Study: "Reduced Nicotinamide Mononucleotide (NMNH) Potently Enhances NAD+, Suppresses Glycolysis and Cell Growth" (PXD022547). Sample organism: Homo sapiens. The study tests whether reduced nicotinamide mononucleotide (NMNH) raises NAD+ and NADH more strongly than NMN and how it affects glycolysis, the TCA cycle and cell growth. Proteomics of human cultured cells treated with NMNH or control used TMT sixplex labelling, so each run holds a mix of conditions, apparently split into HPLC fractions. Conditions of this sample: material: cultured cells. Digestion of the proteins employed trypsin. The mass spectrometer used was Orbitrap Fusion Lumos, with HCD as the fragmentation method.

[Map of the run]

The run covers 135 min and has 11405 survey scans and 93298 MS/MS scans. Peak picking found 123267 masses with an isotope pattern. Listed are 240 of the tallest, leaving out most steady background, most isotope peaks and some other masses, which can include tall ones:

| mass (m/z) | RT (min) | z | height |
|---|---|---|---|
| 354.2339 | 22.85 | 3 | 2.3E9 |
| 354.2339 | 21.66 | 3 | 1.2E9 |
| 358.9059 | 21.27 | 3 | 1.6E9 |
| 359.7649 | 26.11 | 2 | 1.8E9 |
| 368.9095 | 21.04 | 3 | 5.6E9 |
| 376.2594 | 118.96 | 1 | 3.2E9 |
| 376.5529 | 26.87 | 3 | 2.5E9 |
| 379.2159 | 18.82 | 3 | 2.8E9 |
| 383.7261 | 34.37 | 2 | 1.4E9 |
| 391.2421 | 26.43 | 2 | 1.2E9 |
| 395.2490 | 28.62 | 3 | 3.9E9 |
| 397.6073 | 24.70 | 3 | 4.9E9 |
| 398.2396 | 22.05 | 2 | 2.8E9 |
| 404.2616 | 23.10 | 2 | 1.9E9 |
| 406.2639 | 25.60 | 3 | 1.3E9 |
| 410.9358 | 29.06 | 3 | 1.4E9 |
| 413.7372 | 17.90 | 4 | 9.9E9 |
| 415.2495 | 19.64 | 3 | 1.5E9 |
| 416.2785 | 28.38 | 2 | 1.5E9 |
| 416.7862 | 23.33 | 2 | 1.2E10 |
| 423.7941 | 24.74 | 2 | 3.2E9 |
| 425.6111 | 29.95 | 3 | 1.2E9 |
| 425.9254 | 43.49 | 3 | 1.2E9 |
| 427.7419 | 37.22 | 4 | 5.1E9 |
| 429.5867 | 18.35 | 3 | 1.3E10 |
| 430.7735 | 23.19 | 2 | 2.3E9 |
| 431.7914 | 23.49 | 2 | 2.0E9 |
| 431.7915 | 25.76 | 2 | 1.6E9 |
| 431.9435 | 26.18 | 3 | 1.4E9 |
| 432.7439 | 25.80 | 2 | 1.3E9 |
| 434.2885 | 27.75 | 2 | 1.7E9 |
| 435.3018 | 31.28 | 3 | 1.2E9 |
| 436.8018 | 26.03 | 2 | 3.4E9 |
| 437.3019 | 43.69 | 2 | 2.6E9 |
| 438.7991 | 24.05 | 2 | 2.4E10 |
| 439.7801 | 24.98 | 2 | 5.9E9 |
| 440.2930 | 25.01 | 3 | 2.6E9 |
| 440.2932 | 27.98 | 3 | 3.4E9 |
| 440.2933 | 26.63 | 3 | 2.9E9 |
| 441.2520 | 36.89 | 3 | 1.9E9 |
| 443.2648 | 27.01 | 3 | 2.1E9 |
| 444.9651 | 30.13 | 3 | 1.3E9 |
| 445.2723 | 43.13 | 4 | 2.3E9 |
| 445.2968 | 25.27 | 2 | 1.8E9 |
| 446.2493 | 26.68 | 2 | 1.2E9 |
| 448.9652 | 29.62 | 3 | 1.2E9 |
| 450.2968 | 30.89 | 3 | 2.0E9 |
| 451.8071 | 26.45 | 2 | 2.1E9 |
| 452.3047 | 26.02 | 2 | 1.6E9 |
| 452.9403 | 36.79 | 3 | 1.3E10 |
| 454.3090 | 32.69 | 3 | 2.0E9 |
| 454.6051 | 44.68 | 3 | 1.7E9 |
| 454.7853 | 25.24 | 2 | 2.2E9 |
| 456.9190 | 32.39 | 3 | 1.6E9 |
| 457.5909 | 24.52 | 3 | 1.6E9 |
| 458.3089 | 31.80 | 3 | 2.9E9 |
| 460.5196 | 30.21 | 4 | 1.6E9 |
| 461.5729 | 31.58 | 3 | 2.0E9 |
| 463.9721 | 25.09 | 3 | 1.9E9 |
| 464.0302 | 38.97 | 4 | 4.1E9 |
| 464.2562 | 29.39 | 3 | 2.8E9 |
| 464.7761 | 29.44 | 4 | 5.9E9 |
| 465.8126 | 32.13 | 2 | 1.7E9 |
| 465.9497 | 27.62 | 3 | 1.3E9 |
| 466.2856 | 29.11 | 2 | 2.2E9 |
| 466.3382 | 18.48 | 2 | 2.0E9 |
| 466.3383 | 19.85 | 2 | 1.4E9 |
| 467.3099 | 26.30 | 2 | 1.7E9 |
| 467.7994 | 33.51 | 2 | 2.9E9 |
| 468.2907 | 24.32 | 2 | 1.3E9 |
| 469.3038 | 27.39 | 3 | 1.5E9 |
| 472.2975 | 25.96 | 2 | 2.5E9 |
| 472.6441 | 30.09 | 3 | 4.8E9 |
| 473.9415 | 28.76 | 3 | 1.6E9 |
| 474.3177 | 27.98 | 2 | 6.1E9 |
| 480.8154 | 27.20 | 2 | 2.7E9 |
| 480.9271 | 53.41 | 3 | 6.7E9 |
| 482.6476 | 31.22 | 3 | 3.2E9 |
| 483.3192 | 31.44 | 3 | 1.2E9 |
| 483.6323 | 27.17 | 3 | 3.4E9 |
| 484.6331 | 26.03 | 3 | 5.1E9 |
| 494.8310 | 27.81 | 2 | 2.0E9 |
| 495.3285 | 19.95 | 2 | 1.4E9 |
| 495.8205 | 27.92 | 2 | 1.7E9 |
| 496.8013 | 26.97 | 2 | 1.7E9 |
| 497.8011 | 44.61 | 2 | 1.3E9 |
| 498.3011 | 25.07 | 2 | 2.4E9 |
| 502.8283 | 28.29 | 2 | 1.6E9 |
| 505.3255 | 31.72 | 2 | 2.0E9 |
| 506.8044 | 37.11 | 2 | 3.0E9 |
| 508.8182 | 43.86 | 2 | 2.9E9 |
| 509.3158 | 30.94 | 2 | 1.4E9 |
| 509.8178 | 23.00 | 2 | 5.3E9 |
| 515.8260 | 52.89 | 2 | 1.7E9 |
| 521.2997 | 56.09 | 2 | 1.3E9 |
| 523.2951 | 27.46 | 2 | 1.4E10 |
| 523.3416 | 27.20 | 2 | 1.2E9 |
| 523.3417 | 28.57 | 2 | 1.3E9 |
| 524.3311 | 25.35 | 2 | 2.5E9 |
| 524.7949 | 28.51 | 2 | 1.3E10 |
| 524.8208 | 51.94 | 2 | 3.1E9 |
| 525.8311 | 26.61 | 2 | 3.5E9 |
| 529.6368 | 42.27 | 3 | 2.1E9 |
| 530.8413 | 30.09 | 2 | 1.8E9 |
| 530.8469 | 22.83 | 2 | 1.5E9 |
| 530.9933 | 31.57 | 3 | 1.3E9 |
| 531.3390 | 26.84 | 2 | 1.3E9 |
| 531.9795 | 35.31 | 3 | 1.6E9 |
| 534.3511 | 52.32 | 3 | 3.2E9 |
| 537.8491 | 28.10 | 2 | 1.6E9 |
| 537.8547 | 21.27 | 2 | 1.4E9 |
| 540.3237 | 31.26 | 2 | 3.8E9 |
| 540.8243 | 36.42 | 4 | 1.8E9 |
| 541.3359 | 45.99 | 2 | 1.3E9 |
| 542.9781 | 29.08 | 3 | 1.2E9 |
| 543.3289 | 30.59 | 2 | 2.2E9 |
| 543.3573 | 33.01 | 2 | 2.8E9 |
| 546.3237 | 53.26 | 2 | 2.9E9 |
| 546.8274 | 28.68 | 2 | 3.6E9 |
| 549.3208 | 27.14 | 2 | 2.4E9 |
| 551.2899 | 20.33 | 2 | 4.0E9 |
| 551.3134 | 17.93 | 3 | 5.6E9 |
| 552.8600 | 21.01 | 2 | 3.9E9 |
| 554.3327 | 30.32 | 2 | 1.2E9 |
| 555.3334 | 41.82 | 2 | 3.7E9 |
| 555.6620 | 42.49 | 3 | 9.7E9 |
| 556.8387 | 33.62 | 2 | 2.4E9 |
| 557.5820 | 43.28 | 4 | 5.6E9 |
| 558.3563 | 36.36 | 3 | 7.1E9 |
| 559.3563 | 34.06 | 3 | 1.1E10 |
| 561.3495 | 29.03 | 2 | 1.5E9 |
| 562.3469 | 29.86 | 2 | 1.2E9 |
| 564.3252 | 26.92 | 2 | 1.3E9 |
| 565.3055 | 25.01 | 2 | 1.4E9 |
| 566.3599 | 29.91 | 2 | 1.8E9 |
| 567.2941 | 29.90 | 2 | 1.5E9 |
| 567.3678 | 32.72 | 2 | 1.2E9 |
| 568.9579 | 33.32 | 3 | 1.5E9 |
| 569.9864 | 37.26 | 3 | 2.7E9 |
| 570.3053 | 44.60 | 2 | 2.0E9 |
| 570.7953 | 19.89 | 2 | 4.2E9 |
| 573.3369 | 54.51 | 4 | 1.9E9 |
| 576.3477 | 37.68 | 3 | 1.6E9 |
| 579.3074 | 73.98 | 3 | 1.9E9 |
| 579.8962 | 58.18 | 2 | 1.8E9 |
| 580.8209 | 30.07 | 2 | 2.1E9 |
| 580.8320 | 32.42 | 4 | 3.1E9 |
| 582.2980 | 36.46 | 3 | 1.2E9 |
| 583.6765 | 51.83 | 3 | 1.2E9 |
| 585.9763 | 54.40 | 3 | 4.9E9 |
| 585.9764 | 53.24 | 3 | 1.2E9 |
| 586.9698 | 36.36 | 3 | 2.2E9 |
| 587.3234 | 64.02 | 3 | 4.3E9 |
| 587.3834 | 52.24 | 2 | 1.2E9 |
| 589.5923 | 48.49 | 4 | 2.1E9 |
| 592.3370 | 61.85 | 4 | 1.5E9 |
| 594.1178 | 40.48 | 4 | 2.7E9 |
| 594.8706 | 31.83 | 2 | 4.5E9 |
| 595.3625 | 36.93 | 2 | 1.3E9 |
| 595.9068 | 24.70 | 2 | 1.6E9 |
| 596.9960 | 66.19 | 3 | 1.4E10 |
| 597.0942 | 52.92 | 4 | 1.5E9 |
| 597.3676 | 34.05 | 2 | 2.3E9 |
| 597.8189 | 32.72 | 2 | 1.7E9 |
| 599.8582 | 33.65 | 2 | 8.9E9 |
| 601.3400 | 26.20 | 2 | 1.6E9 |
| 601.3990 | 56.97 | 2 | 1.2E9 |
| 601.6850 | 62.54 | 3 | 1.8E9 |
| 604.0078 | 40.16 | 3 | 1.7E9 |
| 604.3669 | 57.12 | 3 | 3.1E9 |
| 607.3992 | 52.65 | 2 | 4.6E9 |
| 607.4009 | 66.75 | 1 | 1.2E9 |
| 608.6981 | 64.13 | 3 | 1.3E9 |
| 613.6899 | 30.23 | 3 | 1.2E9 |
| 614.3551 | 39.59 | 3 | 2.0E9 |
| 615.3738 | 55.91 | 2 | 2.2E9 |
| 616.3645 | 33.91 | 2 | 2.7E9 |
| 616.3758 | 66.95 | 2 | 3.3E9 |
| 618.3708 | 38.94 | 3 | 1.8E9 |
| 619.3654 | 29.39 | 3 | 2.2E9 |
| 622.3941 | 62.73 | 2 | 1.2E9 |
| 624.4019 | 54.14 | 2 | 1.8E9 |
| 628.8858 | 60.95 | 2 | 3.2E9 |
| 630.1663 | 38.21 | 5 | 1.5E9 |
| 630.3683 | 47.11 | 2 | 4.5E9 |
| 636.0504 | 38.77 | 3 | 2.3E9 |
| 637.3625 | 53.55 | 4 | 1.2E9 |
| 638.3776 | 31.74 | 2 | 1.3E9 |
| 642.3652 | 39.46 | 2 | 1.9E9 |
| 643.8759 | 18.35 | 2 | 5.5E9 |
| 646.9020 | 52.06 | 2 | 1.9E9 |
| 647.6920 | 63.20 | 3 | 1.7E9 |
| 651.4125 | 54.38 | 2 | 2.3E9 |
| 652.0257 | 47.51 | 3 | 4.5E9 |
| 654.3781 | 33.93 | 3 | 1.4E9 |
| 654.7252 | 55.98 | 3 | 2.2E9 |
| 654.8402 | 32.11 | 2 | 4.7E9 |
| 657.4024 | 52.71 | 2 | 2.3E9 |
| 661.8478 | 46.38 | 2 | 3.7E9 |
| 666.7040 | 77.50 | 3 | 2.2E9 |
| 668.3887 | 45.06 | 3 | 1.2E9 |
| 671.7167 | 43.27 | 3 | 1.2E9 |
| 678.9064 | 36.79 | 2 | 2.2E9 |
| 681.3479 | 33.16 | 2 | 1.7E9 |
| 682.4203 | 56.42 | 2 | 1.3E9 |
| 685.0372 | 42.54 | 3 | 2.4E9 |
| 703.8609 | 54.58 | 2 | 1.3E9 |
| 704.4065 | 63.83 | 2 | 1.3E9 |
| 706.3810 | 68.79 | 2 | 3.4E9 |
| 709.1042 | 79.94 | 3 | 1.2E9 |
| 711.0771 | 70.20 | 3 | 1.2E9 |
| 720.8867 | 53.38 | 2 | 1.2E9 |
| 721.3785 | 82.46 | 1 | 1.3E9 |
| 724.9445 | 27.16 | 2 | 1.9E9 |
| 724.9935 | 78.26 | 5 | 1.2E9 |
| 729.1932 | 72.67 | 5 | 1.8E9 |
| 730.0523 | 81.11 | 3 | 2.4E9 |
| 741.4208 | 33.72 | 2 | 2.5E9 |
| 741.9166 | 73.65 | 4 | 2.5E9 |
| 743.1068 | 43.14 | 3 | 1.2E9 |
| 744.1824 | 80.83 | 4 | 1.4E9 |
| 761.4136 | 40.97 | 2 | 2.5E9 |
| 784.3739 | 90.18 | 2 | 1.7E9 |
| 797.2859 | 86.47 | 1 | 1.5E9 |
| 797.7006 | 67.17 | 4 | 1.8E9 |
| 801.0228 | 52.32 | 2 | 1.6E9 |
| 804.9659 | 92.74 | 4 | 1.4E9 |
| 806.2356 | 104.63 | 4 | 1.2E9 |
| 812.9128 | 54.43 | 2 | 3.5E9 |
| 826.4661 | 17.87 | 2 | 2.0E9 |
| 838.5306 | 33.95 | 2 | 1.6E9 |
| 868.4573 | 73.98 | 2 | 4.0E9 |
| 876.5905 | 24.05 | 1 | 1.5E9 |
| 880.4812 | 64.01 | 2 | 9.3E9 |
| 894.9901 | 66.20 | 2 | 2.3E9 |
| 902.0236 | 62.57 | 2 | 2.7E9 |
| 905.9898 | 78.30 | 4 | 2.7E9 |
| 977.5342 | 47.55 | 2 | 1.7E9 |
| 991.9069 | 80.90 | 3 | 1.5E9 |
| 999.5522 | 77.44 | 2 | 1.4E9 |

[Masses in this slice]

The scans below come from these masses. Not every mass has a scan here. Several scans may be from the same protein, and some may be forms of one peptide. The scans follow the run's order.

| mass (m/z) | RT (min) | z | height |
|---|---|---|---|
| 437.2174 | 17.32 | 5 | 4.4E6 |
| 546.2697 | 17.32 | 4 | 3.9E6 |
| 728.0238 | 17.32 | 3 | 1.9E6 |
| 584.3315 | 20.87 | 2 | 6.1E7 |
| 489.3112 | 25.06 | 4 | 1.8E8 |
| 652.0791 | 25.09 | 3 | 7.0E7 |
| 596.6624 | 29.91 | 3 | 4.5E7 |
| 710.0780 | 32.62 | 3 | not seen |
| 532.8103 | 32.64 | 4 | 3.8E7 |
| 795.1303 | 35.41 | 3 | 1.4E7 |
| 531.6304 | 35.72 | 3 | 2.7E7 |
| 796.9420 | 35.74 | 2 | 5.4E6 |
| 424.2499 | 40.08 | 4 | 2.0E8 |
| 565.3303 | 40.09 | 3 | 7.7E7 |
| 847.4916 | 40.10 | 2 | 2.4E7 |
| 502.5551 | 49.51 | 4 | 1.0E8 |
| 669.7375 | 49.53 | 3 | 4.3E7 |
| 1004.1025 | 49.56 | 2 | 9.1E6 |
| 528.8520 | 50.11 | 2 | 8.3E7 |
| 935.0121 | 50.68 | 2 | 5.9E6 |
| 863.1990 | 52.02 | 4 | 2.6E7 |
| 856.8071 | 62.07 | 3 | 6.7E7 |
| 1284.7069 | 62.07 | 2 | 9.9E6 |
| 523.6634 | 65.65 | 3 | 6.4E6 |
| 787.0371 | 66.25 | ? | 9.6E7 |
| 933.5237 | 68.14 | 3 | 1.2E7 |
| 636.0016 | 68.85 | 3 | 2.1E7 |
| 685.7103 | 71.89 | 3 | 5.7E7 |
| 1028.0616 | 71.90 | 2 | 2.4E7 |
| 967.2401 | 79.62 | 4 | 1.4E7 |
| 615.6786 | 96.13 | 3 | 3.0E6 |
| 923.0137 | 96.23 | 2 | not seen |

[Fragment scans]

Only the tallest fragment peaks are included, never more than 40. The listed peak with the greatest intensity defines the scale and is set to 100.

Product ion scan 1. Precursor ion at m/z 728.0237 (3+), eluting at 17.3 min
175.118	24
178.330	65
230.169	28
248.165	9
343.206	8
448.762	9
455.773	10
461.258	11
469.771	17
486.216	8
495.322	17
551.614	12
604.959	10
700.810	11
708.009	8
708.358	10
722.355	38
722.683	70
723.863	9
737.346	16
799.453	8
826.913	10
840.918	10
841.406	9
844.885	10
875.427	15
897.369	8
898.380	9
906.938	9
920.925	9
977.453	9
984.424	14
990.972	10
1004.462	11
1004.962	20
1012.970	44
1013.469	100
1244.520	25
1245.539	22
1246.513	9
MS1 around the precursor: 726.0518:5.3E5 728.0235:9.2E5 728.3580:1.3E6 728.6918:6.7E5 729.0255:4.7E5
Best candidate: K[TMT6plex]HTGERPYSC[Carbamidomethyl]PHC[Carbamidomethyl]PAR
Reliability: 70%
Also possible: [TMT6plex]-KHTGERPYSC[Carbamidomethyl]PHC[Carbamidomethyl]PAR (confidence 25%)
The peaks do not settle the modification site.
From: Zinc finger and BTB domain-containing protein 7B (ZBTB7B, O15156)
Ions assigned, assuming the first: y1 175.12; intact tag 230.17; b2 2+ 248.17; y3 343.21; b6-NH3 2+ 461.26; b6 2+ 469.77; y4-NH3 486.22; b2 495.32; y11 2+ 700.81; p-NH3 3+ 722.36; p-NH3 3+ isotope 722.68; y6 737.35; y7 897.37; y8 984.42; b15 2+ 1004.46; b15 2+ isotope 1004.96; y10 1244.52

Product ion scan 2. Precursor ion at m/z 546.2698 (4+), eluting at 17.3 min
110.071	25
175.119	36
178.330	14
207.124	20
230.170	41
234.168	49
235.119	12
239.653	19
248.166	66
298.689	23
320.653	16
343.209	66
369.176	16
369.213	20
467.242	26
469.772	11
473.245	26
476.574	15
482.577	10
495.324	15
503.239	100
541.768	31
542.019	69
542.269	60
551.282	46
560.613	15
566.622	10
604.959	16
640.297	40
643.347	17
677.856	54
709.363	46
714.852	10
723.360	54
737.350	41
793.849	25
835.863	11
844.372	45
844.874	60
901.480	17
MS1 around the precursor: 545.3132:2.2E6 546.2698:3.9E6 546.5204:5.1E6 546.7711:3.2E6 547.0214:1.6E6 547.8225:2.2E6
Best candidate: K[TMT6plex]HTGERPYSC[Carbamidomethyl]PHC[Carbamidomethyl]PAR
Reliability: 90%
Also possible: [TMT6plex]-KHTGERPYSC[Carbamidomethyl]PHC[Carbamidomethyl]PAR (confidence 5%)
The peaks do not settle the modification site.
From: Zinc finger and BTB domain-containing protein 7B (ZBTB7B, O15156)
Ions assigned, assuming the first: Imm-H 110.07; y1 175.12; PH-CO internal 207.12; intact tag 230.17; PH internal 235.12; b2-NH3 2+ 239.65; b2 2+ 248.17; b3 2+ 298.69; y5 2+ 320.65; y3 343.21; y6 2+ 369.18; b6 2+ 469.77; b10 3+ 482.58; b2 495.32; y4 503.24; p-H2O 4+ 541.77; p-NH3 4+ 542.02; p-NH3 4+ isotope 542.27; b12 3+ 560.61; y5 640.30; b9 2+ 643.35; b10-NH3 2+ 714.85; b10 2+ 723.36; y6 737.35; y13 2+ 793.85; y14-NH3 2+ 835.86; y14 2+ 844.37; y14 2+ isotope 844.87

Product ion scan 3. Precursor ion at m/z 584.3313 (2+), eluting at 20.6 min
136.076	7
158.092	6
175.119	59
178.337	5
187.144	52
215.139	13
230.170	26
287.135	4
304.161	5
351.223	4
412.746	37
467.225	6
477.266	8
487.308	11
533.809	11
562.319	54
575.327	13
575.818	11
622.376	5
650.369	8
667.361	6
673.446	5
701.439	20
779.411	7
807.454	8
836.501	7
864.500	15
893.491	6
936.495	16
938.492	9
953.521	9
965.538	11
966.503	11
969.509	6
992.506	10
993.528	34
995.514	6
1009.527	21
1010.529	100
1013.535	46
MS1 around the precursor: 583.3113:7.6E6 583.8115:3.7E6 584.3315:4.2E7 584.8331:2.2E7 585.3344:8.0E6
Best candidate: TLEK[TMT6plex]YER
Reliability: 99%
Also possible: nothing close
From: Eukaryotic peptide chain release factor GTP-binding subunit ERF3A (GSPT1, P15170) (or a close relative)
Ions assigned: Imm-Y 136.08; y1-NH3 158.09; y1 175.12; a2 187.14; b2 215.14; intact tag 230.17; y2-NH3 287.14; y2 304.16; b4 2+ 351.22; y4 2+ 412.75; y3 467.23; y5 2+ 477.27; EK[TMT6plex] internal 487.31; y6 2+ 533.81; p-H2O 2+ 575.33; p-NH3 2+ 575.82; EK[TMT6plex]Y internal 650.37; a4 673.45; b4 701.44; EK[TMT6plex]YE internal 779.41; y4-NH3 807.45; b5 864.50; y5-NH3 936.50; y5 953.52

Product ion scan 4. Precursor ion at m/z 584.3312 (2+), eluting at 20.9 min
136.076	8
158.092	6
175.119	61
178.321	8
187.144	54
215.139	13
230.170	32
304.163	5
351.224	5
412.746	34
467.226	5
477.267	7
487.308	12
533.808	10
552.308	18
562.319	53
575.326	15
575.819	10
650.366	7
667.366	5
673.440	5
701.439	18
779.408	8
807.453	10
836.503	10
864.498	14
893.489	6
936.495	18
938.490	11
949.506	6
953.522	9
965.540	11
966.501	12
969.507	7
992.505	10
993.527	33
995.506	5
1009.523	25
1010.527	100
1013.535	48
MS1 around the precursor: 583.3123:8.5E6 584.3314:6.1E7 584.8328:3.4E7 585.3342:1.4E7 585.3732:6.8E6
Same precursor as scan 3 and at about the same time. Shared peaks include scan 3's b5, y1, y2, y3, y4 2+, y5, y5 2+ and y6 2+.
Best candidate: TLEK[TMT6plex]YER
Reliability: 99%
Also possible: nothing close
From: Eukaryotic peptide chain release factor GTP-binding subunit ERF3A (GSPT1, P15170) (or a close relative)
Ions assigned: Imm-Y 136.08; y1-NH3 158.09; y1 175.12; a2 187.14; b2 215.14; intact tag 230.17; y2 304.16; b4 2+ 351.22; y4 2+ 412.75; y3 467.23; y5 2+ 477.27; EK[TMT6plex] internal 487.31; y6 2+ 533.81; p-H2O 2+ 575.33; p-NH3 2+ 575.82; a4 673.44; b4 701.44; EK[TMT6plex]YE internal 779.41; y4-NH3 807.45; a5 836.50; b5 864.50; y5-NH3 936.50; y5 953.52

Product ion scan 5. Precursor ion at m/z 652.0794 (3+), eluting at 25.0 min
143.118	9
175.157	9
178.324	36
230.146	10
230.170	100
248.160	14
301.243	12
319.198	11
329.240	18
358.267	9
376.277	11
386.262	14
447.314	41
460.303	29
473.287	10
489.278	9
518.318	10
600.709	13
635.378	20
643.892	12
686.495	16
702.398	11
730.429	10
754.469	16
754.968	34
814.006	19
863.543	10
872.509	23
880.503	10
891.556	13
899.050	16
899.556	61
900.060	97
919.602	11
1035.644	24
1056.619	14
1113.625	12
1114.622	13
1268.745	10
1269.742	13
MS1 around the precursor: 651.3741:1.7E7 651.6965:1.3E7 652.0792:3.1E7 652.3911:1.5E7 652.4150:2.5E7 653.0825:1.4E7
Best candidate: [TMT6plex]-VK[TMT6plex]PHDK[TMT6plex]DAK[TMT6plex]
Reliability: 99%
Also possible: nothing close
From: Serine/threonine-protein phosphatase 5 (PPP5C, P53041)
Ions assigned: intact tag 230.17; a1 301.24; b1 329.24; y1-H2O 358.27; y1 376.28; y2 447.31; y4 2+ 460.30; b5 2+ 518.32; b2 686.50; b7 2+ 754.47; y4 919.60; b5 1035.64; y7 1268.75; y7 isotope 1269.74

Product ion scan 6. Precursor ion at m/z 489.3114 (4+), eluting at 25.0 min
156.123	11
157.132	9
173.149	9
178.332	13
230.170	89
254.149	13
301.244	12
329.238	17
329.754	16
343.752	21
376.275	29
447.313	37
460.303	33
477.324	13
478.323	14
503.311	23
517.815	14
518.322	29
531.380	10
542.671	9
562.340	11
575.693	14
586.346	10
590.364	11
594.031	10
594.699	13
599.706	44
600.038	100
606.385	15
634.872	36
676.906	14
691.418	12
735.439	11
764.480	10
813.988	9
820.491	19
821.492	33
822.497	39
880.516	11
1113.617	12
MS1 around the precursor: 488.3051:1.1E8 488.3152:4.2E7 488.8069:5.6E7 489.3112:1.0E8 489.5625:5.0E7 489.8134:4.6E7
The same neutral mass as scan 5, at another charge and at about the same time. Shared peaks include that scan's b1, b5 2+, y1, y2 and y4 2+.
Best candidate: [TMT6plex]-VK[TMT6plex]PHDK[TMT6plex]DAK[TMT6plex]
Reliability: 99%
Also possible: nothing close
From: Serine/threonine-protein phosphatase 5 (PPP5C, P53041)
Ions assigned: intact tag 230.17; a1 301.24; b1 329.24; b2 2+ 343.75; y1 376.28; y2 447.31; y4 2+ 460.30; b7 3+ 503.31; y5 2+ 517.82; b5 2+ 518.32; y8 3+ 542.67; y3 562.34; y6 2+ 586.35; y7 2+ 634.87

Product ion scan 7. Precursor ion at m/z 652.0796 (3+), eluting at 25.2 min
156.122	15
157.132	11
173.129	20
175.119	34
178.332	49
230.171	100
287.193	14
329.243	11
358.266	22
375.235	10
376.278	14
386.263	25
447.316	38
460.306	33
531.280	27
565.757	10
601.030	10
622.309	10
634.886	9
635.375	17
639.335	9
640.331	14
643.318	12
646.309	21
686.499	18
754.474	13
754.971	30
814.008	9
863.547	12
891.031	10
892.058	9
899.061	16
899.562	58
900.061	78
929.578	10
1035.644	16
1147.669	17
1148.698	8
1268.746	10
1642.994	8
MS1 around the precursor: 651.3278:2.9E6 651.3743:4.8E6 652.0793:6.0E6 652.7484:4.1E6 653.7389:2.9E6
Same neutral mass as scan 6, in a different charge state and at about the same time. The peaks in common include that scan's b1, y1, y2 and y4 2+.
Best candidate: [TMT6plex]-VK[TMT6plex]PHDK[TMT6plex]DAK[TMT6plex]
Reliability: 99%
Also possible: nothing close
From: Serine/threonine-protein phosphatase 5 (PPP5C, P53041)
Ions assigned: intact tag 230.17; b1 329.24; y1-H2O 358.27; y1 376.28; y2 447.32; y4 2+ 460.31; b2 686.50; b7 2+ 754.47; b5 1035.64; y7 1268.75

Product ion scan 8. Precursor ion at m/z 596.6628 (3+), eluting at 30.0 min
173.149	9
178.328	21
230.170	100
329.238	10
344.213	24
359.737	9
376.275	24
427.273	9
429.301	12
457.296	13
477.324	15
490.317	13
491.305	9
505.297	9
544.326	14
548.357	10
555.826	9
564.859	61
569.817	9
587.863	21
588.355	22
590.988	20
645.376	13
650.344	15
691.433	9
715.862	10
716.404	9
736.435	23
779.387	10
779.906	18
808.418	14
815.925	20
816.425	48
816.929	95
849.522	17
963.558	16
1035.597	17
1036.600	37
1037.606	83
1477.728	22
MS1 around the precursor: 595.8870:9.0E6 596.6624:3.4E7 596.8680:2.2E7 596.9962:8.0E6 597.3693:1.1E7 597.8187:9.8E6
Best candidate: [TMT6plex]-MK[TMT6plex]YQEC[Carbamidomethyl]NK[TMT6plex]
Reliability: 90%
Also possible: nothing close
From: Serine/threonine-protein phosphatase 5 (PPP5C, P53041)
Ions assigned: intact tag 230.17; b2 2+ 359.74; y1 376.28; y2 490.32; b4 2+ 505.30; b5 2+ 569.82; p-NH3 3+ 590.99; y3 650.34; y4 779.39
Likely interfering peptide: [TMT6plex]-NLSTATK[TMT6plex]/2 at m/z 596.87, with b2 457.30; y2 477.32; b3 544.33; y3 548.36; b4 645.38; y5 736.44; y6 849.52

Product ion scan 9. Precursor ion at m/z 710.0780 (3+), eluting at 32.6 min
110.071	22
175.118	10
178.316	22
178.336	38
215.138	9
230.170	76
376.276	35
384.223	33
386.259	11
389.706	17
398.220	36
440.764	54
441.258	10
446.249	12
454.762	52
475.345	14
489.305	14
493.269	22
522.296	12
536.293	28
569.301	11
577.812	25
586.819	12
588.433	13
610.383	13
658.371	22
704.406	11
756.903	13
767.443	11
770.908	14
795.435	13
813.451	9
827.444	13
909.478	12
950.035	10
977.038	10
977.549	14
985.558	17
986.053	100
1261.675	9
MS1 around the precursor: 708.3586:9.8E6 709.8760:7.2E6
Best candidate: MK[TMT6plex]YQEC[Carbamidomethyl]NK[TMT6plex]IVK[TMT6plex]
Reliability: 99%
Also possible: nothing close
From: Serine/threonine-protein phosphatase 5 (PPP5C, P53041)
Ions assigned: intact tag 230.17; y1 376.28; y2 475.35; b2 489.31; y3 588.43; y6 2+ 610.38; p-NH3 3+ 704.41; b8 2+ 770.91; b9 2+ 827.44; b5 909.48

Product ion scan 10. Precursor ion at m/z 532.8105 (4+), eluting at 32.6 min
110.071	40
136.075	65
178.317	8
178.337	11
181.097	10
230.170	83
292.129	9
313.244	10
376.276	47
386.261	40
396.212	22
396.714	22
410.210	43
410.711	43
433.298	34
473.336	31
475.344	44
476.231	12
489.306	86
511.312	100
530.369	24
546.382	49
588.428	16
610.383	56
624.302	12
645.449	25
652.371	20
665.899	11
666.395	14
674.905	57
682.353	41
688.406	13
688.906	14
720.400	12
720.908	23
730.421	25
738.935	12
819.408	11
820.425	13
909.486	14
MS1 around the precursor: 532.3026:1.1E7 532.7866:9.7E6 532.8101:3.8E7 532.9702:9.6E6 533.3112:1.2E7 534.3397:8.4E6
The same neutral mass as scan 9, at another charge and at about the same time. The peaks in common include that scan's b2, y1, y2, y3 and y6 2+.
Best candidate: MK[TMT6plex]YQEC[Carbamidomethyl]NK[TMT6plex]IVK[TMT6plex]
Reliability: 99%
Also possible: nothing close
From: Serine/threonine-protein phosphatase 5 (PPP5C, P53041)
Ions assigned: Imm-Y 136.08; intact tag 230.17; YQ internal 292.13; y1 376.28; y2 475.34; b2 489.31; y5 2+ 530.37; y3 588.43; y6 2+ 610.38; b3 652.37; y7-H2O 2+ 665.90; y10 3+ 666.40; y7 2+ 674.91; y8-NH3 2+ 730.42; y8 2+ 738.94

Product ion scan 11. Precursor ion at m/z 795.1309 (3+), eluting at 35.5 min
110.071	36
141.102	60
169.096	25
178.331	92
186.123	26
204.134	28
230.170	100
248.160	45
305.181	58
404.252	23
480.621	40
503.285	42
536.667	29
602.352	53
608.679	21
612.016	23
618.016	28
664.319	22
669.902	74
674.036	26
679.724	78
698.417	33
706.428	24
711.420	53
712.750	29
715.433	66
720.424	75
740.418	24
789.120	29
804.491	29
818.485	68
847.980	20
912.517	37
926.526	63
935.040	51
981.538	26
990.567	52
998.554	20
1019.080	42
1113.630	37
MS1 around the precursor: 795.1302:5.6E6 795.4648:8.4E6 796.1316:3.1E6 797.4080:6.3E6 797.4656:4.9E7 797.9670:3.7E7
Best candidate: unknown

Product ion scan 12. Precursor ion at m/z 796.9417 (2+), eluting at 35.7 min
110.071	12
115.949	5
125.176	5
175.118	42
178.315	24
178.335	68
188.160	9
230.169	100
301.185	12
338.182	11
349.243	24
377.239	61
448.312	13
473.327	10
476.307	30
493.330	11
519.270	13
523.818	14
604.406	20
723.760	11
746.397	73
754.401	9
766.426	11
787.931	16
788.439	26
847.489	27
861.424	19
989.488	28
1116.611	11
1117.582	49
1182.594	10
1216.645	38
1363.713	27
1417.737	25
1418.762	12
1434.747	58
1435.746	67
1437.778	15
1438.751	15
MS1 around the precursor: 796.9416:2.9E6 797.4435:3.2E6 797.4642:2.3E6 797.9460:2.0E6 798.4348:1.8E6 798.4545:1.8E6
Best candidate: FVK[TMT6plex]QDQVC[Carbamidomethyl]IAR
Reliability: 99%
Also possible: nothing close
From: Eukaryotic peptide chain release factor GTP-binding subunit ERF3A (GSPT1, P15170) (or a close relative)
Ions assigned: y1 175.12; intact tag 230.17; y4 519.27; b3 604.41; y6 746.40; p-H2O 2+ 787.93; p-NH3 2+ 788.44; b5 847.49; y7 861.42; y8 989.49; b8-H2O 1216.65; b10 1418.76

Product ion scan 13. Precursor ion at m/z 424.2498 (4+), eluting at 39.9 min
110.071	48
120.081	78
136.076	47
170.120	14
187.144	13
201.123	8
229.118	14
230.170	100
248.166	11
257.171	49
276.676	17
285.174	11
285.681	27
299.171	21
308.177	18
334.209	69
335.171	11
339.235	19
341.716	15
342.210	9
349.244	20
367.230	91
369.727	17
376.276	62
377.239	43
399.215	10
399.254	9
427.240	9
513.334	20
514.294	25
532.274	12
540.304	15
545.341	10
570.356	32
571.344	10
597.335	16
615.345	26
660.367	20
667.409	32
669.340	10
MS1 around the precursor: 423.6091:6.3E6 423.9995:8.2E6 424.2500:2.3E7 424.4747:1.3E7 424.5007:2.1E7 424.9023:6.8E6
Best candidate: [TMT6plex]-HFTILDAPGHK[TMT6plex]
Reliability: 99%
Also possible: nothing close
From: Eukaryotic peptide chain release factor GTP-binding subunit ERF3A (GSPT1, P15170) (or a close relative)
Ions assigned: Imm-H 110.07; Imm-F 120.08; LD-CO internal 201.12; LD internal 229.12; intact tag 230.17; y2 2+ 257.17; y3 2+ 285.68; b3-H2O 2+ 299.17; b3 2+ 308.18; y4 2+ 334.21; a1 339.24; b1 367.23; y5 2+ 369.73; y1 376.28; y6 2+ 427.24; y2 513.33; b2 514.29; y3 570.36; b3-H2O 597.34; b3 615.35; y4 667.41

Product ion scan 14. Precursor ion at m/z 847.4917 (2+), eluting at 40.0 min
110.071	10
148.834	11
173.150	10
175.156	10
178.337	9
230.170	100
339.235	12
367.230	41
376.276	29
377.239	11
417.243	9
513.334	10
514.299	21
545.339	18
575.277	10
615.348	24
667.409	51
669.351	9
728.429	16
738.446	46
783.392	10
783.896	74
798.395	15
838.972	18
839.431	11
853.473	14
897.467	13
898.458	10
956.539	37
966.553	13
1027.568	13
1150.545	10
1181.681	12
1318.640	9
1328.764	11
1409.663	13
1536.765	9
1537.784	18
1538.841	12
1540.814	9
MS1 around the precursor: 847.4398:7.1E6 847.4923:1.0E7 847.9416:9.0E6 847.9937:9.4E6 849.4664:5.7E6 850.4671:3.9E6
The same neutral mass as scan 13, at another charge and at about the same time. Recurring here: scan 13's b1, b2, b3, y1, y2 and y4.
Best candidate: [TMT6plex]-HFTILDAPGHK[TMT6plex]
Reliability: 99%
Also possible: nothing close
From: Eukaryotic peptide chain release factor GTP-binding subunit ERF3A (GSPT1, P15170) (or a close relative)
Ions assigned: Imm-H 110.07; intact tag 230.17; a1 339.24; b1 367.23; y1 376.28; y2 513.33; b2 514.30; b3 615.35; y4 667.41; b4 728.43; y5 738.45; p-NH3 2+ 838.97; y6 853.47; b6 956.54; y7 966.55; b7 1027.57

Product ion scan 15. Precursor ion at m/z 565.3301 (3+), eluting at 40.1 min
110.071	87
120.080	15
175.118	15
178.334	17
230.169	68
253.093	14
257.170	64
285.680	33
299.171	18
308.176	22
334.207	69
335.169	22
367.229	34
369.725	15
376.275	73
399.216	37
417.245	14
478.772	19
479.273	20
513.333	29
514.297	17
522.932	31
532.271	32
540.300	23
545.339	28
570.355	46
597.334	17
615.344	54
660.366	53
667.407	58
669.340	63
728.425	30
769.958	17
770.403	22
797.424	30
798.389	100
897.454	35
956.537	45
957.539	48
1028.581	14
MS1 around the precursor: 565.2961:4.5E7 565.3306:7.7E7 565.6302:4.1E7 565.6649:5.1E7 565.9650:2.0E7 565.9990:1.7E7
Same neutral mass as scan 14, in a different charge state and at about the same time. The peaks in common include scan 14's b1, b2, b3, b4, b6, y1, y2 and y4.
Best candidate: [TMT6plex]-HFTILDAPGHK[TMT6plex]
Reliability: 99%
Also possible: nothing close
From: Eukaryotic peptide chain release factor GTP-binding subunit ERF3A (GSPT1, P15170) (or a close relative)
Ions assigned: Imm-H 110.07; Imm-F 120.08; intact tag 230.17; y2 2+ 257.17; y3 2+ 285.68; b3-H2O 2+ 299.17; b3 2+ 308.18; y4 2+ 334.21; b1 367.23; y5 2+ 369.73; y1 376.28; b6 2+ 478.77; b6 2+ isotope 479.27; y2 513.33; b2 514.30; y3 570.36; b3-H2O 597.33; b3 615.34; y4 667.41; b4 728.43; b6 956.54; b6 isotope 957.54

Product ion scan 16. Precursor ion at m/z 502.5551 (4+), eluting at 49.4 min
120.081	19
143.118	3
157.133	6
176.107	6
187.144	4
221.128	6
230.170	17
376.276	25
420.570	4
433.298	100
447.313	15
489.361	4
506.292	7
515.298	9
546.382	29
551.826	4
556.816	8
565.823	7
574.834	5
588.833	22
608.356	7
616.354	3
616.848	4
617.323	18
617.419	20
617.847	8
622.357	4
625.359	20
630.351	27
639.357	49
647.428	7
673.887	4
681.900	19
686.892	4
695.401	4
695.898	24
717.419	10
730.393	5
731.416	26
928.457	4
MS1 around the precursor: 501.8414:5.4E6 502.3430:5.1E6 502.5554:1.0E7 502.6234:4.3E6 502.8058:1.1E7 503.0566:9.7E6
Best candidate: FTLRDEGK[TMT6plex]TIAIGK[TMT6plex]
Reliability: 90%
Also possible: nothing close
From: Eukaryotic peptide chain release factor GTP-binding subunit ERF3A (GSPT1, P15170) (or a close relative)
Ions assigned: Imm-F 120.08; a2 221.13; intact tag 230.17; y1 376.28; y2 433.30; y3 546.38; b8 2+ 588.83; y4 617.42; b9-H2O 2+ 630.35; b9 2+ 639.36; b10-H2O 2+ 686.89; b10 2+ 695.90; b11 2+ 731.42

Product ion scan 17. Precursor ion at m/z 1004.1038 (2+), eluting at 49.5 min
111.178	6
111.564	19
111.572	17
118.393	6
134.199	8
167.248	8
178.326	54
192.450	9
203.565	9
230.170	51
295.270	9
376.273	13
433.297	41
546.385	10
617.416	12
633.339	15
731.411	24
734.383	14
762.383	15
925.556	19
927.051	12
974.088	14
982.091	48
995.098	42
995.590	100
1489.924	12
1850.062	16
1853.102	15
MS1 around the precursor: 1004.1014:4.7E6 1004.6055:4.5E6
Same neutral mass as scan 16, in a different charge state and at about the same time. Recurring here: scan 16's b11 2+, y1, y2, y3 and y4.
Best candidate: FTLRDEGK[TMT6plex]TIAIGK[TMT6plex]
Reliability: 99%
Also possible: nothing close
From: Eukaryotic peptide chain release factor GTP-binding subunit ERF3A (GSPT1, P15170) (or a close relative)
Ions assigned: intact tag 230.17; y1 376.27; y2 433.30; y3 546.39; y4 617.42; b5 633.34; b11 2+ 731.41; a6 734.38; b6 762.38; p-H2O 2+ 995.10; p-NH3 2+ 995.59; y10 1489.92

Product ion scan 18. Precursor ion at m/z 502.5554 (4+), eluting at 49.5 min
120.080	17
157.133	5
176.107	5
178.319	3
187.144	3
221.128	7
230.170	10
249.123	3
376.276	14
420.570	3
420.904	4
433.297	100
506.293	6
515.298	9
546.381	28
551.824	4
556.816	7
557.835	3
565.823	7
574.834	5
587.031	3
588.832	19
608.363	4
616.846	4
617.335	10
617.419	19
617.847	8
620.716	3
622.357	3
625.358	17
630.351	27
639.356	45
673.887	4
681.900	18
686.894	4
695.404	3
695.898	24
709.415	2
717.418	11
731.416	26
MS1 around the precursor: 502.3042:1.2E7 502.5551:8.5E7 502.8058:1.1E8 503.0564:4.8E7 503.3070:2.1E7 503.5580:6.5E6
The same neutral mass as scan 17, in a different charge state and at about the same time. The peaks in common include that scan's b11 2+, y1, y2, y3 and y4.
Best candidate: FTLRDEGK[TMT6plex]TIAIGK[TMT6plex]
Reliability: 99%
Also possible: nothing close
From: Eukaryotic peptide chain release factor GTP-binding subunit ERF3A (GSPT1, P15170) (or a close relative)
Ions assigned: Imm-F 120.08; a2 221.13; intact tag 230.17; b2 249.12; y1 376.28; y2 433.30; y3 546.38; y12 3+ 587.03; b8 2+ 588.83; y4 617.42; y13 3+ 620.72; b9-H2O 2+ 630.35; b9 2+ 639.36; b10-H2O 2+ 686.89; b10 2+ 695.90; b11 2+ 731.42

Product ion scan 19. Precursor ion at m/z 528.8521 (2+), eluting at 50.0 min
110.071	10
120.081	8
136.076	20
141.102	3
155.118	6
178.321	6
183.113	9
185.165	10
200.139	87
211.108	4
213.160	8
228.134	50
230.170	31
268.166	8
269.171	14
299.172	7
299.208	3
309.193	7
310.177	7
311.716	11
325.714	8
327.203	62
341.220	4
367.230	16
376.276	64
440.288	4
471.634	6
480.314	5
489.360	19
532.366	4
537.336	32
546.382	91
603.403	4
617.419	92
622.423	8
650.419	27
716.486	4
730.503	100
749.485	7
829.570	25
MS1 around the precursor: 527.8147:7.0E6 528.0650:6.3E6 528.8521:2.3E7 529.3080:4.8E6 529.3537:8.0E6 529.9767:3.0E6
Best candidate: NLVLAGIK[TMT6plex]
Reliability: 99%
Also possible: nothing close
From: Ubiquitin-like modifier-activating enzyme 6 (UBA6, A0AVT1)
Ions assigned: LV-CO internal 185.17; a2 200.14; b2-NH3 211.11; LV internal 213.16; b2 228.13; intact tag 230.17; a3 299.21; b3-H2O 309.19; b3-NH3 310.18; b3 327.20; VLAG internal 341.22; y1 376.28; b4 440.29; y2 489.36; y3 546.38; y4 617.42; y5 730.50; y6 829.57

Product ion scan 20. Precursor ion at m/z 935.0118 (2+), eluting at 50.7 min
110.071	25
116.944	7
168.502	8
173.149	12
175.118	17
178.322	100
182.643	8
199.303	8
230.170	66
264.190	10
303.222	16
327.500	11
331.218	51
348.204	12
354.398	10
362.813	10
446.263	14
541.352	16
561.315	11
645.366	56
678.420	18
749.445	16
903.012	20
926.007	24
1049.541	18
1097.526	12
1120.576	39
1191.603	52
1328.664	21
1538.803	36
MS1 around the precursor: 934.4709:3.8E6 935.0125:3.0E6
Best candidate: [TMT6plex]-TPLHAAAFADNVSGLR
Reliability: 90%
Also possible: nothing close
From: Serine/threonine-protein phosphatase 6 regulatory ankyrin repeat subunit C (ANKRD52, Q8NB46)
Ions assigned: Imm-H 110.07; y1 175.12; intact tag 230.17; a1 303.22; b1 331.22; PLH internal 348.20; b3 541.35; PLHAAA internal 561.32; y6 645.37; b4 678.42; b5 749.45; p-H2O 2+ 926.01; y10 1049.54; y11 1120.58; y12 1191.60; y13 1328.66; y15 1538.80

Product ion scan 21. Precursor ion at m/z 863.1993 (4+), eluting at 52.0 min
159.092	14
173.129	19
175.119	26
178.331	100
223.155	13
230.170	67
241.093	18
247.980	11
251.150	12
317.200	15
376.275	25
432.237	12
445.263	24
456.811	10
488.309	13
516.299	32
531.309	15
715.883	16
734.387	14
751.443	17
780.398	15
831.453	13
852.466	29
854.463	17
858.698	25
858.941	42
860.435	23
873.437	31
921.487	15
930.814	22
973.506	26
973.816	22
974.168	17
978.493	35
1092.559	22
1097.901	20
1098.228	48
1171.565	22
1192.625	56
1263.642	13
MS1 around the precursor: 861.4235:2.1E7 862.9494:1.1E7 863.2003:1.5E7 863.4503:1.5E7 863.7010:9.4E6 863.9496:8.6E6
Best candidate: [TMT6plex]-SQAPC[Carbamidomethyl]ANK[TMT6plex]DEADLSSK[TMT6plex]QAAEEVWAR via the M+1 peak
Reliability: 90%
Also possible: nothing close
From: Transmembrane protein 209 (TMEM209, Q96SK2)
Ions assigned: Imm-W 159.09; y1 175.12; intact tag 230.17; b1 317.20; y3 432.24; b2 445.26; a3 488.31; b3 516.30; y4 531.31; b9 2+ 715.88; b10 2+ 780.40; y13 2+ 852.47; p-NH3 4+ 858.70; p-NH3 4+ isotope 858.94; y7 860.44; b12 2+ 873.44; b14 2+ 973.51; y22 3+ 978.49

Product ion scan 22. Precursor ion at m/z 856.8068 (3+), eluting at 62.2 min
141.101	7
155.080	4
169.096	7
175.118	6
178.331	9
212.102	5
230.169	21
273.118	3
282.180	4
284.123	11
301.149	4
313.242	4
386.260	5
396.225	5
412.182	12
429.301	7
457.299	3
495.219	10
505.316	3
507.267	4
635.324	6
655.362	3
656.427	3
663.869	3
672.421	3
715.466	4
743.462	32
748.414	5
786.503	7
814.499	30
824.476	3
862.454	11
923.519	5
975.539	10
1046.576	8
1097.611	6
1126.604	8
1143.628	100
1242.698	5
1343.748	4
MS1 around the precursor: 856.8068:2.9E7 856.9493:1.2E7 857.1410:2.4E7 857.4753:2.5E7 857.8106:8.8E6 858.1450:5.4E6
Best candidate: ASNIK[TMT6plex]APGEQTVPALNLQNAFR
Reliability: 99%
Also possible: nothing close
From: FACT complex subunit SPT16 (SUPT16H, Q9Y5B9)
Ions assigned: AP-CO internal 141.10; PG internal 155.08; AP internal 169.10; y1 175.12; intact tag 230.17; b3 273.12; PAL internal 282.18; PGE internal 284.12; PALN internal 396.23; PGEQ internal 412.18; K[TMT6plex]A internal 429.30; y4 507.27; y5 635.32; b11-NH3 2+ 655.36; NIK[TMT6plex]A internal 656.43; b11 2+ 663.87; SNIK[TMT6plex] internal 672.42; a5 715.47; b5 743.46; y6 748.41; a6 786.50; b6 814.50; y7 862.45; y8 975.54; y9 1046.58; b9 1097.61; y10-NH3 1126.60; y10 1143.63; y11 1242.70; y12 1343.75

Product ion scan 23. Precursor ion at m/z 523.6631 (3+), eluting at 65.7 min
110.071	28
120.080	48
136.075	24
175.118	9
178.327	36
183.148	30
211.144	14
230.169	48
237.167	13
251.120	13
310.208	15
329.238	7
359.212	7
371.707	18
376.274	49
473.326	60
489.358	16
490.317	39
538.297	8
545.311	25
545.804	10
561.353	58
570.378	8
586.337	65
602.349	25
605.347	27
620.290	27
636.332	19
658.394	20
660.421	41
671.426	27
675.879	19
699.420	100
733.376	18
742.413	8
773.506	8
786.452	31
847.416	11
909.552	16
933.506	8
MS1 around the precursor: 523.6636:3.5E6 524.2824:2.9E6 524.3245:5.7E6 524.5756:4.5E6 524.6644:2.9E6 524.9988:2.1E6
Best candidate: [TMT6plex]-ELGGIPIVANK[TMT6plex]
Reliability: 99%
Also possible: nothing close
From: Armadillo repeat-containing protein 10 (ARMC10, Q8N2F6)
Ions assigned: intact tag 230.17; b1 359.21; y1 376.27; y2 490.32; y3 561.35; b4 586.34; y4 660.42; a5 671.43; b5 699.42; y5 773.51; b7 909.55

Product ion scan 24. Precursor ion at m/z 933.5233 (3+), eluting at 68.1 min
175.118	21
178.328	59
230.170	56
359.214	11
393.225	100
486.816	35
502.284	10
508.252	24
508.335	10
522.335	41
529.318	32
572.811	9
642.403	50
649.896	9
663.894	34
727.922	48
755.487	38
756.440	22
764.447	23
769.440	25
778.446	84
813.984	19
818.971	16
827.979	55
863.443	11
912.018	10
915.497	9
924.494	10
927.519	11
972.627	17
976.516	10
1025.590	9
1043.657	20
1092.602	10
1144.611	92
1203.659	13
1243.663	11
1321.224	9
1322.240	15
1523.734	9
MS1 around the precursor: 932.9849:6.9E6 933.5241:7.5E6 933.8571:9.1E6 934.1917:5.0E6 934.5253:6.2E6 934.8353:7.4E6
Best candidate: [TMT6plex]-ASNIK[TMT6plex]APGEQTVPALNLQN[Deamidated]AFR
Reliability: 99%
Also possible: nothing close
From: FACT complex subunit SPT16 (SUPT16H, Q9Y5B9)
Ions assigned: y1 175.12; intact tag 230.17; y3 393.23; b5 2+ 486.82; b3 502.28; y4 508.25; b6 2+ 522.34; y10 2+ 572.81; b9 2+ 663.89; b10 2+ 727.92; b11-H2O 2+ 769.44; b11 2+ 778.45; b12-H2O 2+ 818.97; b12 2+ 827.98; y7 863.44; b14 2+ 912.02; p-H2O 3+ 927.52; b5 972.63; y8 976.52; b16 2+ 1025.59; b6 1043.66; y18 2+ 1092.60; y10 1144.61

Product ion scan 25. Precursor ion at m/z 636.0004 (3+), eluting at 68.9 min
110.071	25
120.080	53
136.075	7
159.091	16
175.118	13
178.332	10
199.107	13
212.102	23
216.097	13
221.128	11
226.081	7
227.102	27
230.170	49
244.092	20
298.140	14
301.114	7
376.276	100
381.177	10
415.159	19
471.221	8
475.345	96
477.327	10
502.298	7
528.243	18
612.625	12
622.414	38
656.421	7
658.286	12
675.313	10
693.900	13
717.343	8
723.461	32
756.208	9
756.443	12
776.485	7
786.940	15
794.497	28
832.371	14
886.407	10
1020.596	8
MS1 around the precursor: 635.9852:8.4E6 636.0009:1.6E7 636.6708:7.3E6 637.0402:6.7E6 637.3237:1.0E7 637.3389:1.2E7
Best candidate: NEGNIFPNPEATFVK[TMT6plex]
Reliability: 99%
Also possible: nothing close
From: FACT complex subunit SPT16 (SUPT16H, Q9Y5B9)
Ions assigned: Imm-F 120.08; PE-CO internal 199.11; PN internal 212.10; a2 216.10; b2-H2O 226.08; PE internal 227.10; intact tag 230.17; b2 244.09; PEA internal 298.14; b3 301.11; y1 376.28; b4 415.16; y2 475.35; b5 528.24; y3 622.41; b6-NH3 658.29; b6 675.31; y4 723.46; y5-H2O 776.49; y5 794.50; b8 886.41; y7 1020.60

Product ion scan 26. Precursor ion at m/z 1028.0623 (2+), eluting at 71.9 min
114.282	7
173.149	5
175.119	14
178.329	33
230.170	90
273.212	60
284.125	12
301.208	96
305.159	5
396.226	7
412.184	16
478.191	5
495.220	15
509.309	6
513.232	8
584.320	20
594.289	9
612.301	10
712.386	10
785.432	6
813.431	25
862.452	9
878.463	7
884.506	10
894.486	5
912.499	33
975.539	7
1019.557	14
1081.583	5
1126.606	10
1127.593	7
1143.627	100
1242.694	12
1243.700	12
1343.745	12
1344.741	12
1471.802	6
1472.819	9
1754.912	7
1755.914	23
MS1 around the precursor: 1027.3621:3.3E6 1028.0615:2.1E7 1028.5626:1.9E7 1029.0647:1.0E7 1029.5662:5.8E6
Against scan 22, this peptide measures about 513.29 Da lighter. Shared peaks include scan 22's y1, y7, y8, y10, y11 and y12. Shifted by that mass: that scan's b6 to 301.21 (b1 here), b9 to 584.32 (b4 here).
Best candidate: [TMT6plex]-APGEQTVPALNLQNAFR
Reliability: 99%
Also possible: nothing close
From: FACT complex subunit SPT16 (SUPT16H, Q9Y5B9)
Ions assigned: y1 175.12; intact tag 230.17; a1 273.21; PGE internal 284.13; b1 301.21; y2-NH3 305.16; PALN internal 396.23; PGEQ internal 412.18; PALNL internal 509.31; PGEQT internal 513.23; b4 584.32; PGEQTV internal 612.30; b5 712.39; a6 785.43; b6 813.43; y7 862.45; a7 884.51; b7-H2O 894.49; b7 912.50; y8 975.54; p-NH3 2+ 1019.56; y10-NH3 1126.61; y10 1143.63; y11 1242.69; y11 isotope 1243.70; y12 1343.75; y12 isotope 1344.74; y13 1471.80; y16 1754.91

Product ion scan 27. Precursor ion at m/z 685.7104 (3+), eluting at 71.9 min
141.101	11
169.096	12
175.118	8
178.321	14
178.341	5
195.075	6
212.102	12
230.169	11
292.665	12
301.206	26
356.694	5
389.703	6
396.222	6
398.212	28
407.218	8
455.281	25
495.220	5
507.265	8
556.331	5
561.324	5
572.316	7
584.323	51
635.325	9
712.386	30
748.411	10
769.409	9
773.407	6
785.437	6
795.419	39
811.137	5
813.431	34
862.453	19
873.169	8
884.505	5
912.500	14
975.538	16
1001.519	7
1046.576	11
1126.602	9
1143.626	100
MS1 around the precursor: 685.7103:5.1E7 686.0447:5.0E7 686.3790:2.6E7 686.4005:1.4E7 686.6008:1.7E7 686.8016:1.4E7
Same neutral mass as scan 26, at another charge and at about the same time. Shared peaks include scan 26's b4, b5, b6, b7, y1, y7, y8 and y10.
Best candidate: [TMT6plex]-APGEQTVPALNLQNAFR
Reliability: 99%
Also possible: nothing close
From: FACT complex subunit SPT16 (SUPT16H, Q9Y5B9)
Ions assigned: PA-CO internal 141.10; PA internal 169.10; y1 175.12; intact tag 230.17; b1 301.21; PALN internal 396.22; b3 455.28; y4 507.27; a4 556.33; y10 2+ 572.32; b4 584.32; y5 635.33; b5 712.39; y6 748.41; a6 785.44; b6-H2O 795.42; b6 813.43; y7 862.45; a7 884.51; b7 912.50; y8 975.54; y9 1046.58; y10-NH3 1126.60; y10 1143.63

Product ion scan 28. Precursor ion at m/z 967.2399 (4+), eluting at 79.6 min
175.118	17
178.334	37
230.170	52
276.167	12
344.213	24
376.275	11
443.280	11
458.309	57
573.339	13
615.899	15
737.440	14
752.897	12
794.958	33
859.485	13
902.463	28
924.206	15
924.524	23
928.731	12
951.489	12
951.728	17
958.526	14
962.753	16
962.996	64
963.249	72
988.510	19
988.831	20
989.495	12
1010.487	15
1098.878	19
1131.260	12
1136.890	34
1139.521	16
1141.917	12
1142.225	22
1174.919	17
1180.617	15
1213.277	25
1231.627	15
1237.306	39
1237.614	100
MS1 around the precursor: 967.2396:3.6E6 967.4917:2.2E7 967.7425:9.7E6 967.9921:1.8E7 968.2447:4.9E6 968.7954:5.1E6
Best candidate: [TMT6plex]-NVGIFLK[TMT6plex]NEDEEEEEEEK[TMT6plex]DEAEDLLGR
Reliability: 90%
Also possible: nothing close
From: FACT complex subunit SPT16 (SUPT16H, Q9Y5B9)
Ions assigned: y1 175.12; intact tag 230.17; b1 344.21; b2 443.28; y4 458.31; y5 573.34; b7 2+ 615.90; b9 2+ 737.44; b10 2+ 794.96; b11 2+ 859.49; y8 902.46; p-H2O 4+ 962.75; p-NH3 4+ 963.00; p-NH3 4+ isotope 963.25; b13 2+ 988.51; b19 3+ 988.83; y15 2+ 1010.49; b23 3+ 1136.89; y17 2+ 1139.52; y25 3+ 1141.92; y26 3+ 1174.92; b17-H2O 2+ 1237.61

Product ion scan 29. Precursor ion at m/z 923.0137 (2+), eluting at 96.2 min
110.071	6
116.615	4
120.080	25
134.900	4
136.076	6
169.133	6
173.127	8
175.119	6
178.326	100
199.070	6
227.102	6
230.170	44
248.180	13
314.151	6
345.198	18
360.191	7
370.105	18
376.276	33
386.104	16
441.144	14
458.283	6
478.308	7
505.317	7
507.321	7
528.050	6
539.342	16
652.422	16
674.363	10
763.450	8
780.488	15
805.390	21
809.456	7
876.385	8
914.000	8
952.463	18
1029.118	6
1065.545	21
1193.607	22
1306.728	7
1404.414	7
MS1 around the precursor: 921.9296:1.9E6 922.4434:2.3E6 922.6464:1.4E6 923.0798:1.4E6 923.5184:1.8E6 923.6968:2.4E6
Best candidate: [TMT6plex]-DISEMFLQIYK[TMT6plex]
Reliability: 99%
Also possible: nothing close
From: Mucin-1 (MUC1, P15941)
Ions assigned: Imm-F 120.08; Imm-Y 136.08; intact tag 230.17; b1 345.20; y1 376.28; b2 458.28; y2 539.34; y3 652.42; b4 674.36; y4-NH3 763.45; y4 780.49; b5 805.39; p-H2O 2+ 914.00; b6 952.46; b7 1065.55; b8 1193.61

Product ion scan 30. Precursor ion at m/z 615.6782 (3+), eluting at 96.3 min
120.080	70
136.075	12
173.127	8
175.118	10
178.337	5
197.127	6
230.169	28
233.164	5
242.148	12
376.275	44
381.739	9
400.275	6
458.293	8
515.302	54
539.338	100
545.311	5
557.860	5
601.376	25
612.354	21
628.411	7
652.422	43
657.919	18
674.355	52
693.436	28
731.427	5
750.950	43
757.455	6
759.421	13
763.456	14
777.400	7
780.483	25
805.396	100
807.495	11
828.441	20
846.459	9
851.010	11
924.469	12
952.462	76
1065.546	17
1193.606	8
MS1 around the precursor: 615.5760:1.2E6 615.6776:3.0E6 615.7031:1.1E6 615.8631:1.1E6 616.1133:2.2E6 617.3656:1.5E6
Same neutral mass as scan 29, in a different charge state and at about the same time. The peaks in common include that scan's b5, b6, b7, b8, y1, y2, y3 and y4.
Best candidate: [TMT6plex]-DISEMFLQIYK[TMT6plex]
Reliability: 99%
Also possible: nothing close
From: Mucin-1 (MUC1, P15941)
Ions assigned: Imm-F 120.08; Imm-Y 136.08; intact tag 230.17; LQ internal 242.15; y1 376.28; y2 539.34; b3 545.31; y3 652.42; b4 674.36; y4-NH3 763.46; a5 777.40; y4 780.48; b5 805.40; a6 924.47; b6 952.46; b7 1065.55; b8 1193.61

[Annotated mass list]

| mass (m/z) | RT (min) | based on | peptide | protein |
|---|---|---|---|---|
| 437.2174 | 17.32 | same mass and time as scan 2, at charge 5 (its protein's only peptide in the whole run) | K[TMT6plex]HTGERPYSC[Carbamidomethyl]PHC[Carbamidomethyl]PAR (site uncertain) | ZBTB7B (rests on one peptide) |
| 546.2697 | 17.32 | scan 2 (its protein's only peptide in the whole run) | K[TMT6plex]HTGERPYSC[Carbamidomethyl]PHC[Carbamidomethyl]PAR (site uncertain) | ZBTB7B (rests on one peptide) |
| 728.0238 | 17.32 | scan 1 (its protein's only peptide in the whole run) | K[TMT6plex]HTGERPYSC[Carbamidomethyl]PHC[Carbamidomethyl]PAR (site uncertain) | ZBTB7B (rests on one peptide) |
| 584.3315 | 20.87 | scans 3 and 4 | TLEK[TMT6plex]YER | GSPT1 (or a close relative) |
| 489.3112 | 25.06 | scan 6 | [TMT6plex]-VK[TMT6plex]PHDK[TMT6plex]DAK[TMT6plex] | PPP5C |
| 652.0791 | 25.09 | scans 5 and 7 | [TMT6plex]-VK[TMT6plex]PHDK[TMT6plex]DAK[TMT6plex] | PPP5C |
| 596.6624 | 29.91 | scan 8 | [TMT6plex]-MK[TMT6plex]YQEC[Carbamidomethyl]NK[TMT6plex] | PPP5C |
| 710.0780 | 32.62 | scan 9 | MK[TMT6plex]YQEC[Carbamidomethyl]NK[TMT6plex]IVK[TMT6plex] | PPP5C |
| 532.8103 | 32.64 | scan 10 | MK[TMT6plex]YQEC[Carbamidomethyl]NK[TMT6plex]IVK[TMT6plex] | PPP5C |
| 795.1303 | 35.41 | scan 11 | unknown | - |
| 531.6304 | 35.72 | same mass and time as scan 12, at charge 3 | FVK[TMT6plex]QDQVC[Carbamidomethyl]IAR | GSPT1 (or a close relative) |
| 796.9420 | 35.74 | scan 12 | FVK[TMT6plex]QDQVC[Carbamidomethyl]IAR | GSPT1 (or a close relative) |
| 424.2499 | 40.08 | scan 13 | [TMT6plex]-HFTILDAPGHK[TMT6plex] | GSPT1 (or a close relative) |
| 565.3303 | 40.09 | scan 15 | [TMT6plex]-HFTILDAPGHK[TMT6plex] | GSPT1 (or a close relative) |
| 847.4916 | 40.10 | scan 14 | [TMT6plex]-HFTILDAPGHK[TMT6plex] | GSPT1 (or a close relative) |
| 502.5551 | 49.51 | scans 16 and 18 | FTLRDEGK[TMT6plex]TIAIGK[TMT6plex] | GSPT1 (or a close relative) |
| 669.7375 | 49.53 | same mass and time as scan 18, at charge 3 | FTLRDEGK[TMT6plex]TIAIGK[TMT6plex] | GSPT1 (or a close relative) |
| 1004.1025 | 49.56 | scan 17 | FTLRDEGK[TMT6plex]TIAIGK[TMT6plex] | GSPT1 (or a close relative) |
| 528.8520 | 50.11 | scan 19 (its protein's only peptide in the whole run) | NLVLAGIK[TMT6plex] | UBA6 (rests on one peptide) |
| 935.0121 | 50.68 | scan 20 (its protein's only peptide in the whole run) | [TMT6plex]-TPLHAAAFADNVSGLR | ANKRD52 (rests on one peptide) |
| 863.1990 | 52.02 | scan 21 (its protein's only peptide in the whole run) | [TMT6plex]-SQAPC[Carbamidomethyl]ANK[TMT6plex]DEADLSSK[TMT6plex]QAAEEVWAR via the M+1 peak | TMEM209 (rests on one peptide) |
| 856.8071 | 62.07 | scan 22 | ASNIK[TMT6plex]APGEQTVPALNLQNAFR | SUPT16H |
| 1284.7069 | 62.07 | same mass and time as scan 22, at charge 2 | ASNIK[TMT6plex]APGEQTVPALNLQNAFR | SUPT16H |
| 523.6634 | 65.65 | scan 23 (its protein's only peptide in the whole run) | [TMT6plex]-ELGGIPIVANK[TMT6plex] | ARMC10 (rests on one peptide) |
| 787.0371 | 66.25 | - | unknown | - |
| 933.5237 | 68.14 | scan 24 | [TMT6plex]-ASNIK[TMT6plex]APGEQTVPALNLQN[Deamidated]AFR | SUPT16H |
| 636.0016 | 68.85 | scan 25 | NEGNIFPNPEATFVK[TMT6plex] | SUPT16H |
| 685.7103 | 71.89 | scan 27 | [TMT6plex]-APGEQTVPALNLQNAFR | SUPT16H |
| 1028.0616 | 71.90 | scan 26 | [TMT6plex]-APGEQTVPALNLQNAFR | SUPT16H |
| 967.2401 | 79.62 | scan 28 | [TMT6plex]-NVGIFLK[TMT6plex]NEDEEEEEEEK[TMT6plex]DEAEDLLGR | SUPT16H |
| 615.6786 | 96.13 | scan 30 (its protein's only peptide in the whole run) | [TMT6plex]-DISEMFLQIYK[TMT6plex] | MUC1 (rests on one peptide) |
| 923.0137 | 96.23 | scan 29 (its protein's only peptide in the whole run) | [TMT6plex]-DISEMFLQIYK[TMT6plex] | MUC1 (rests on one peptide) |

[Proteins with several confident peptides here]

- Scans 3, 4, 12, 13, 14, 15, 16, 17 and 18: 4 peptides of Eukaryotic peptide chain release factor GTP-binding subunit ERF3A (GSPT1, P15170). These scans cover residues 105-111, 153-163, 446-456 and 477-490 of its 499 residues. Each could also come from a close relative.
- Scans 5, 6, 7, 8, 9 and 10: 3 peptides of Serine/threonine-protein phosphatase 5 (PPP5C, P53041). These scans cover residues 125-144 of its 499 residues.
- Scans 22, 24, 25, 26, 27 and 28: 4 peptides of FACT complex subunit SPT16 (SUPT16H, Q9Y5B9). These scans cover residues 427-453, 582-596 and 602-623 of its 1047 residues.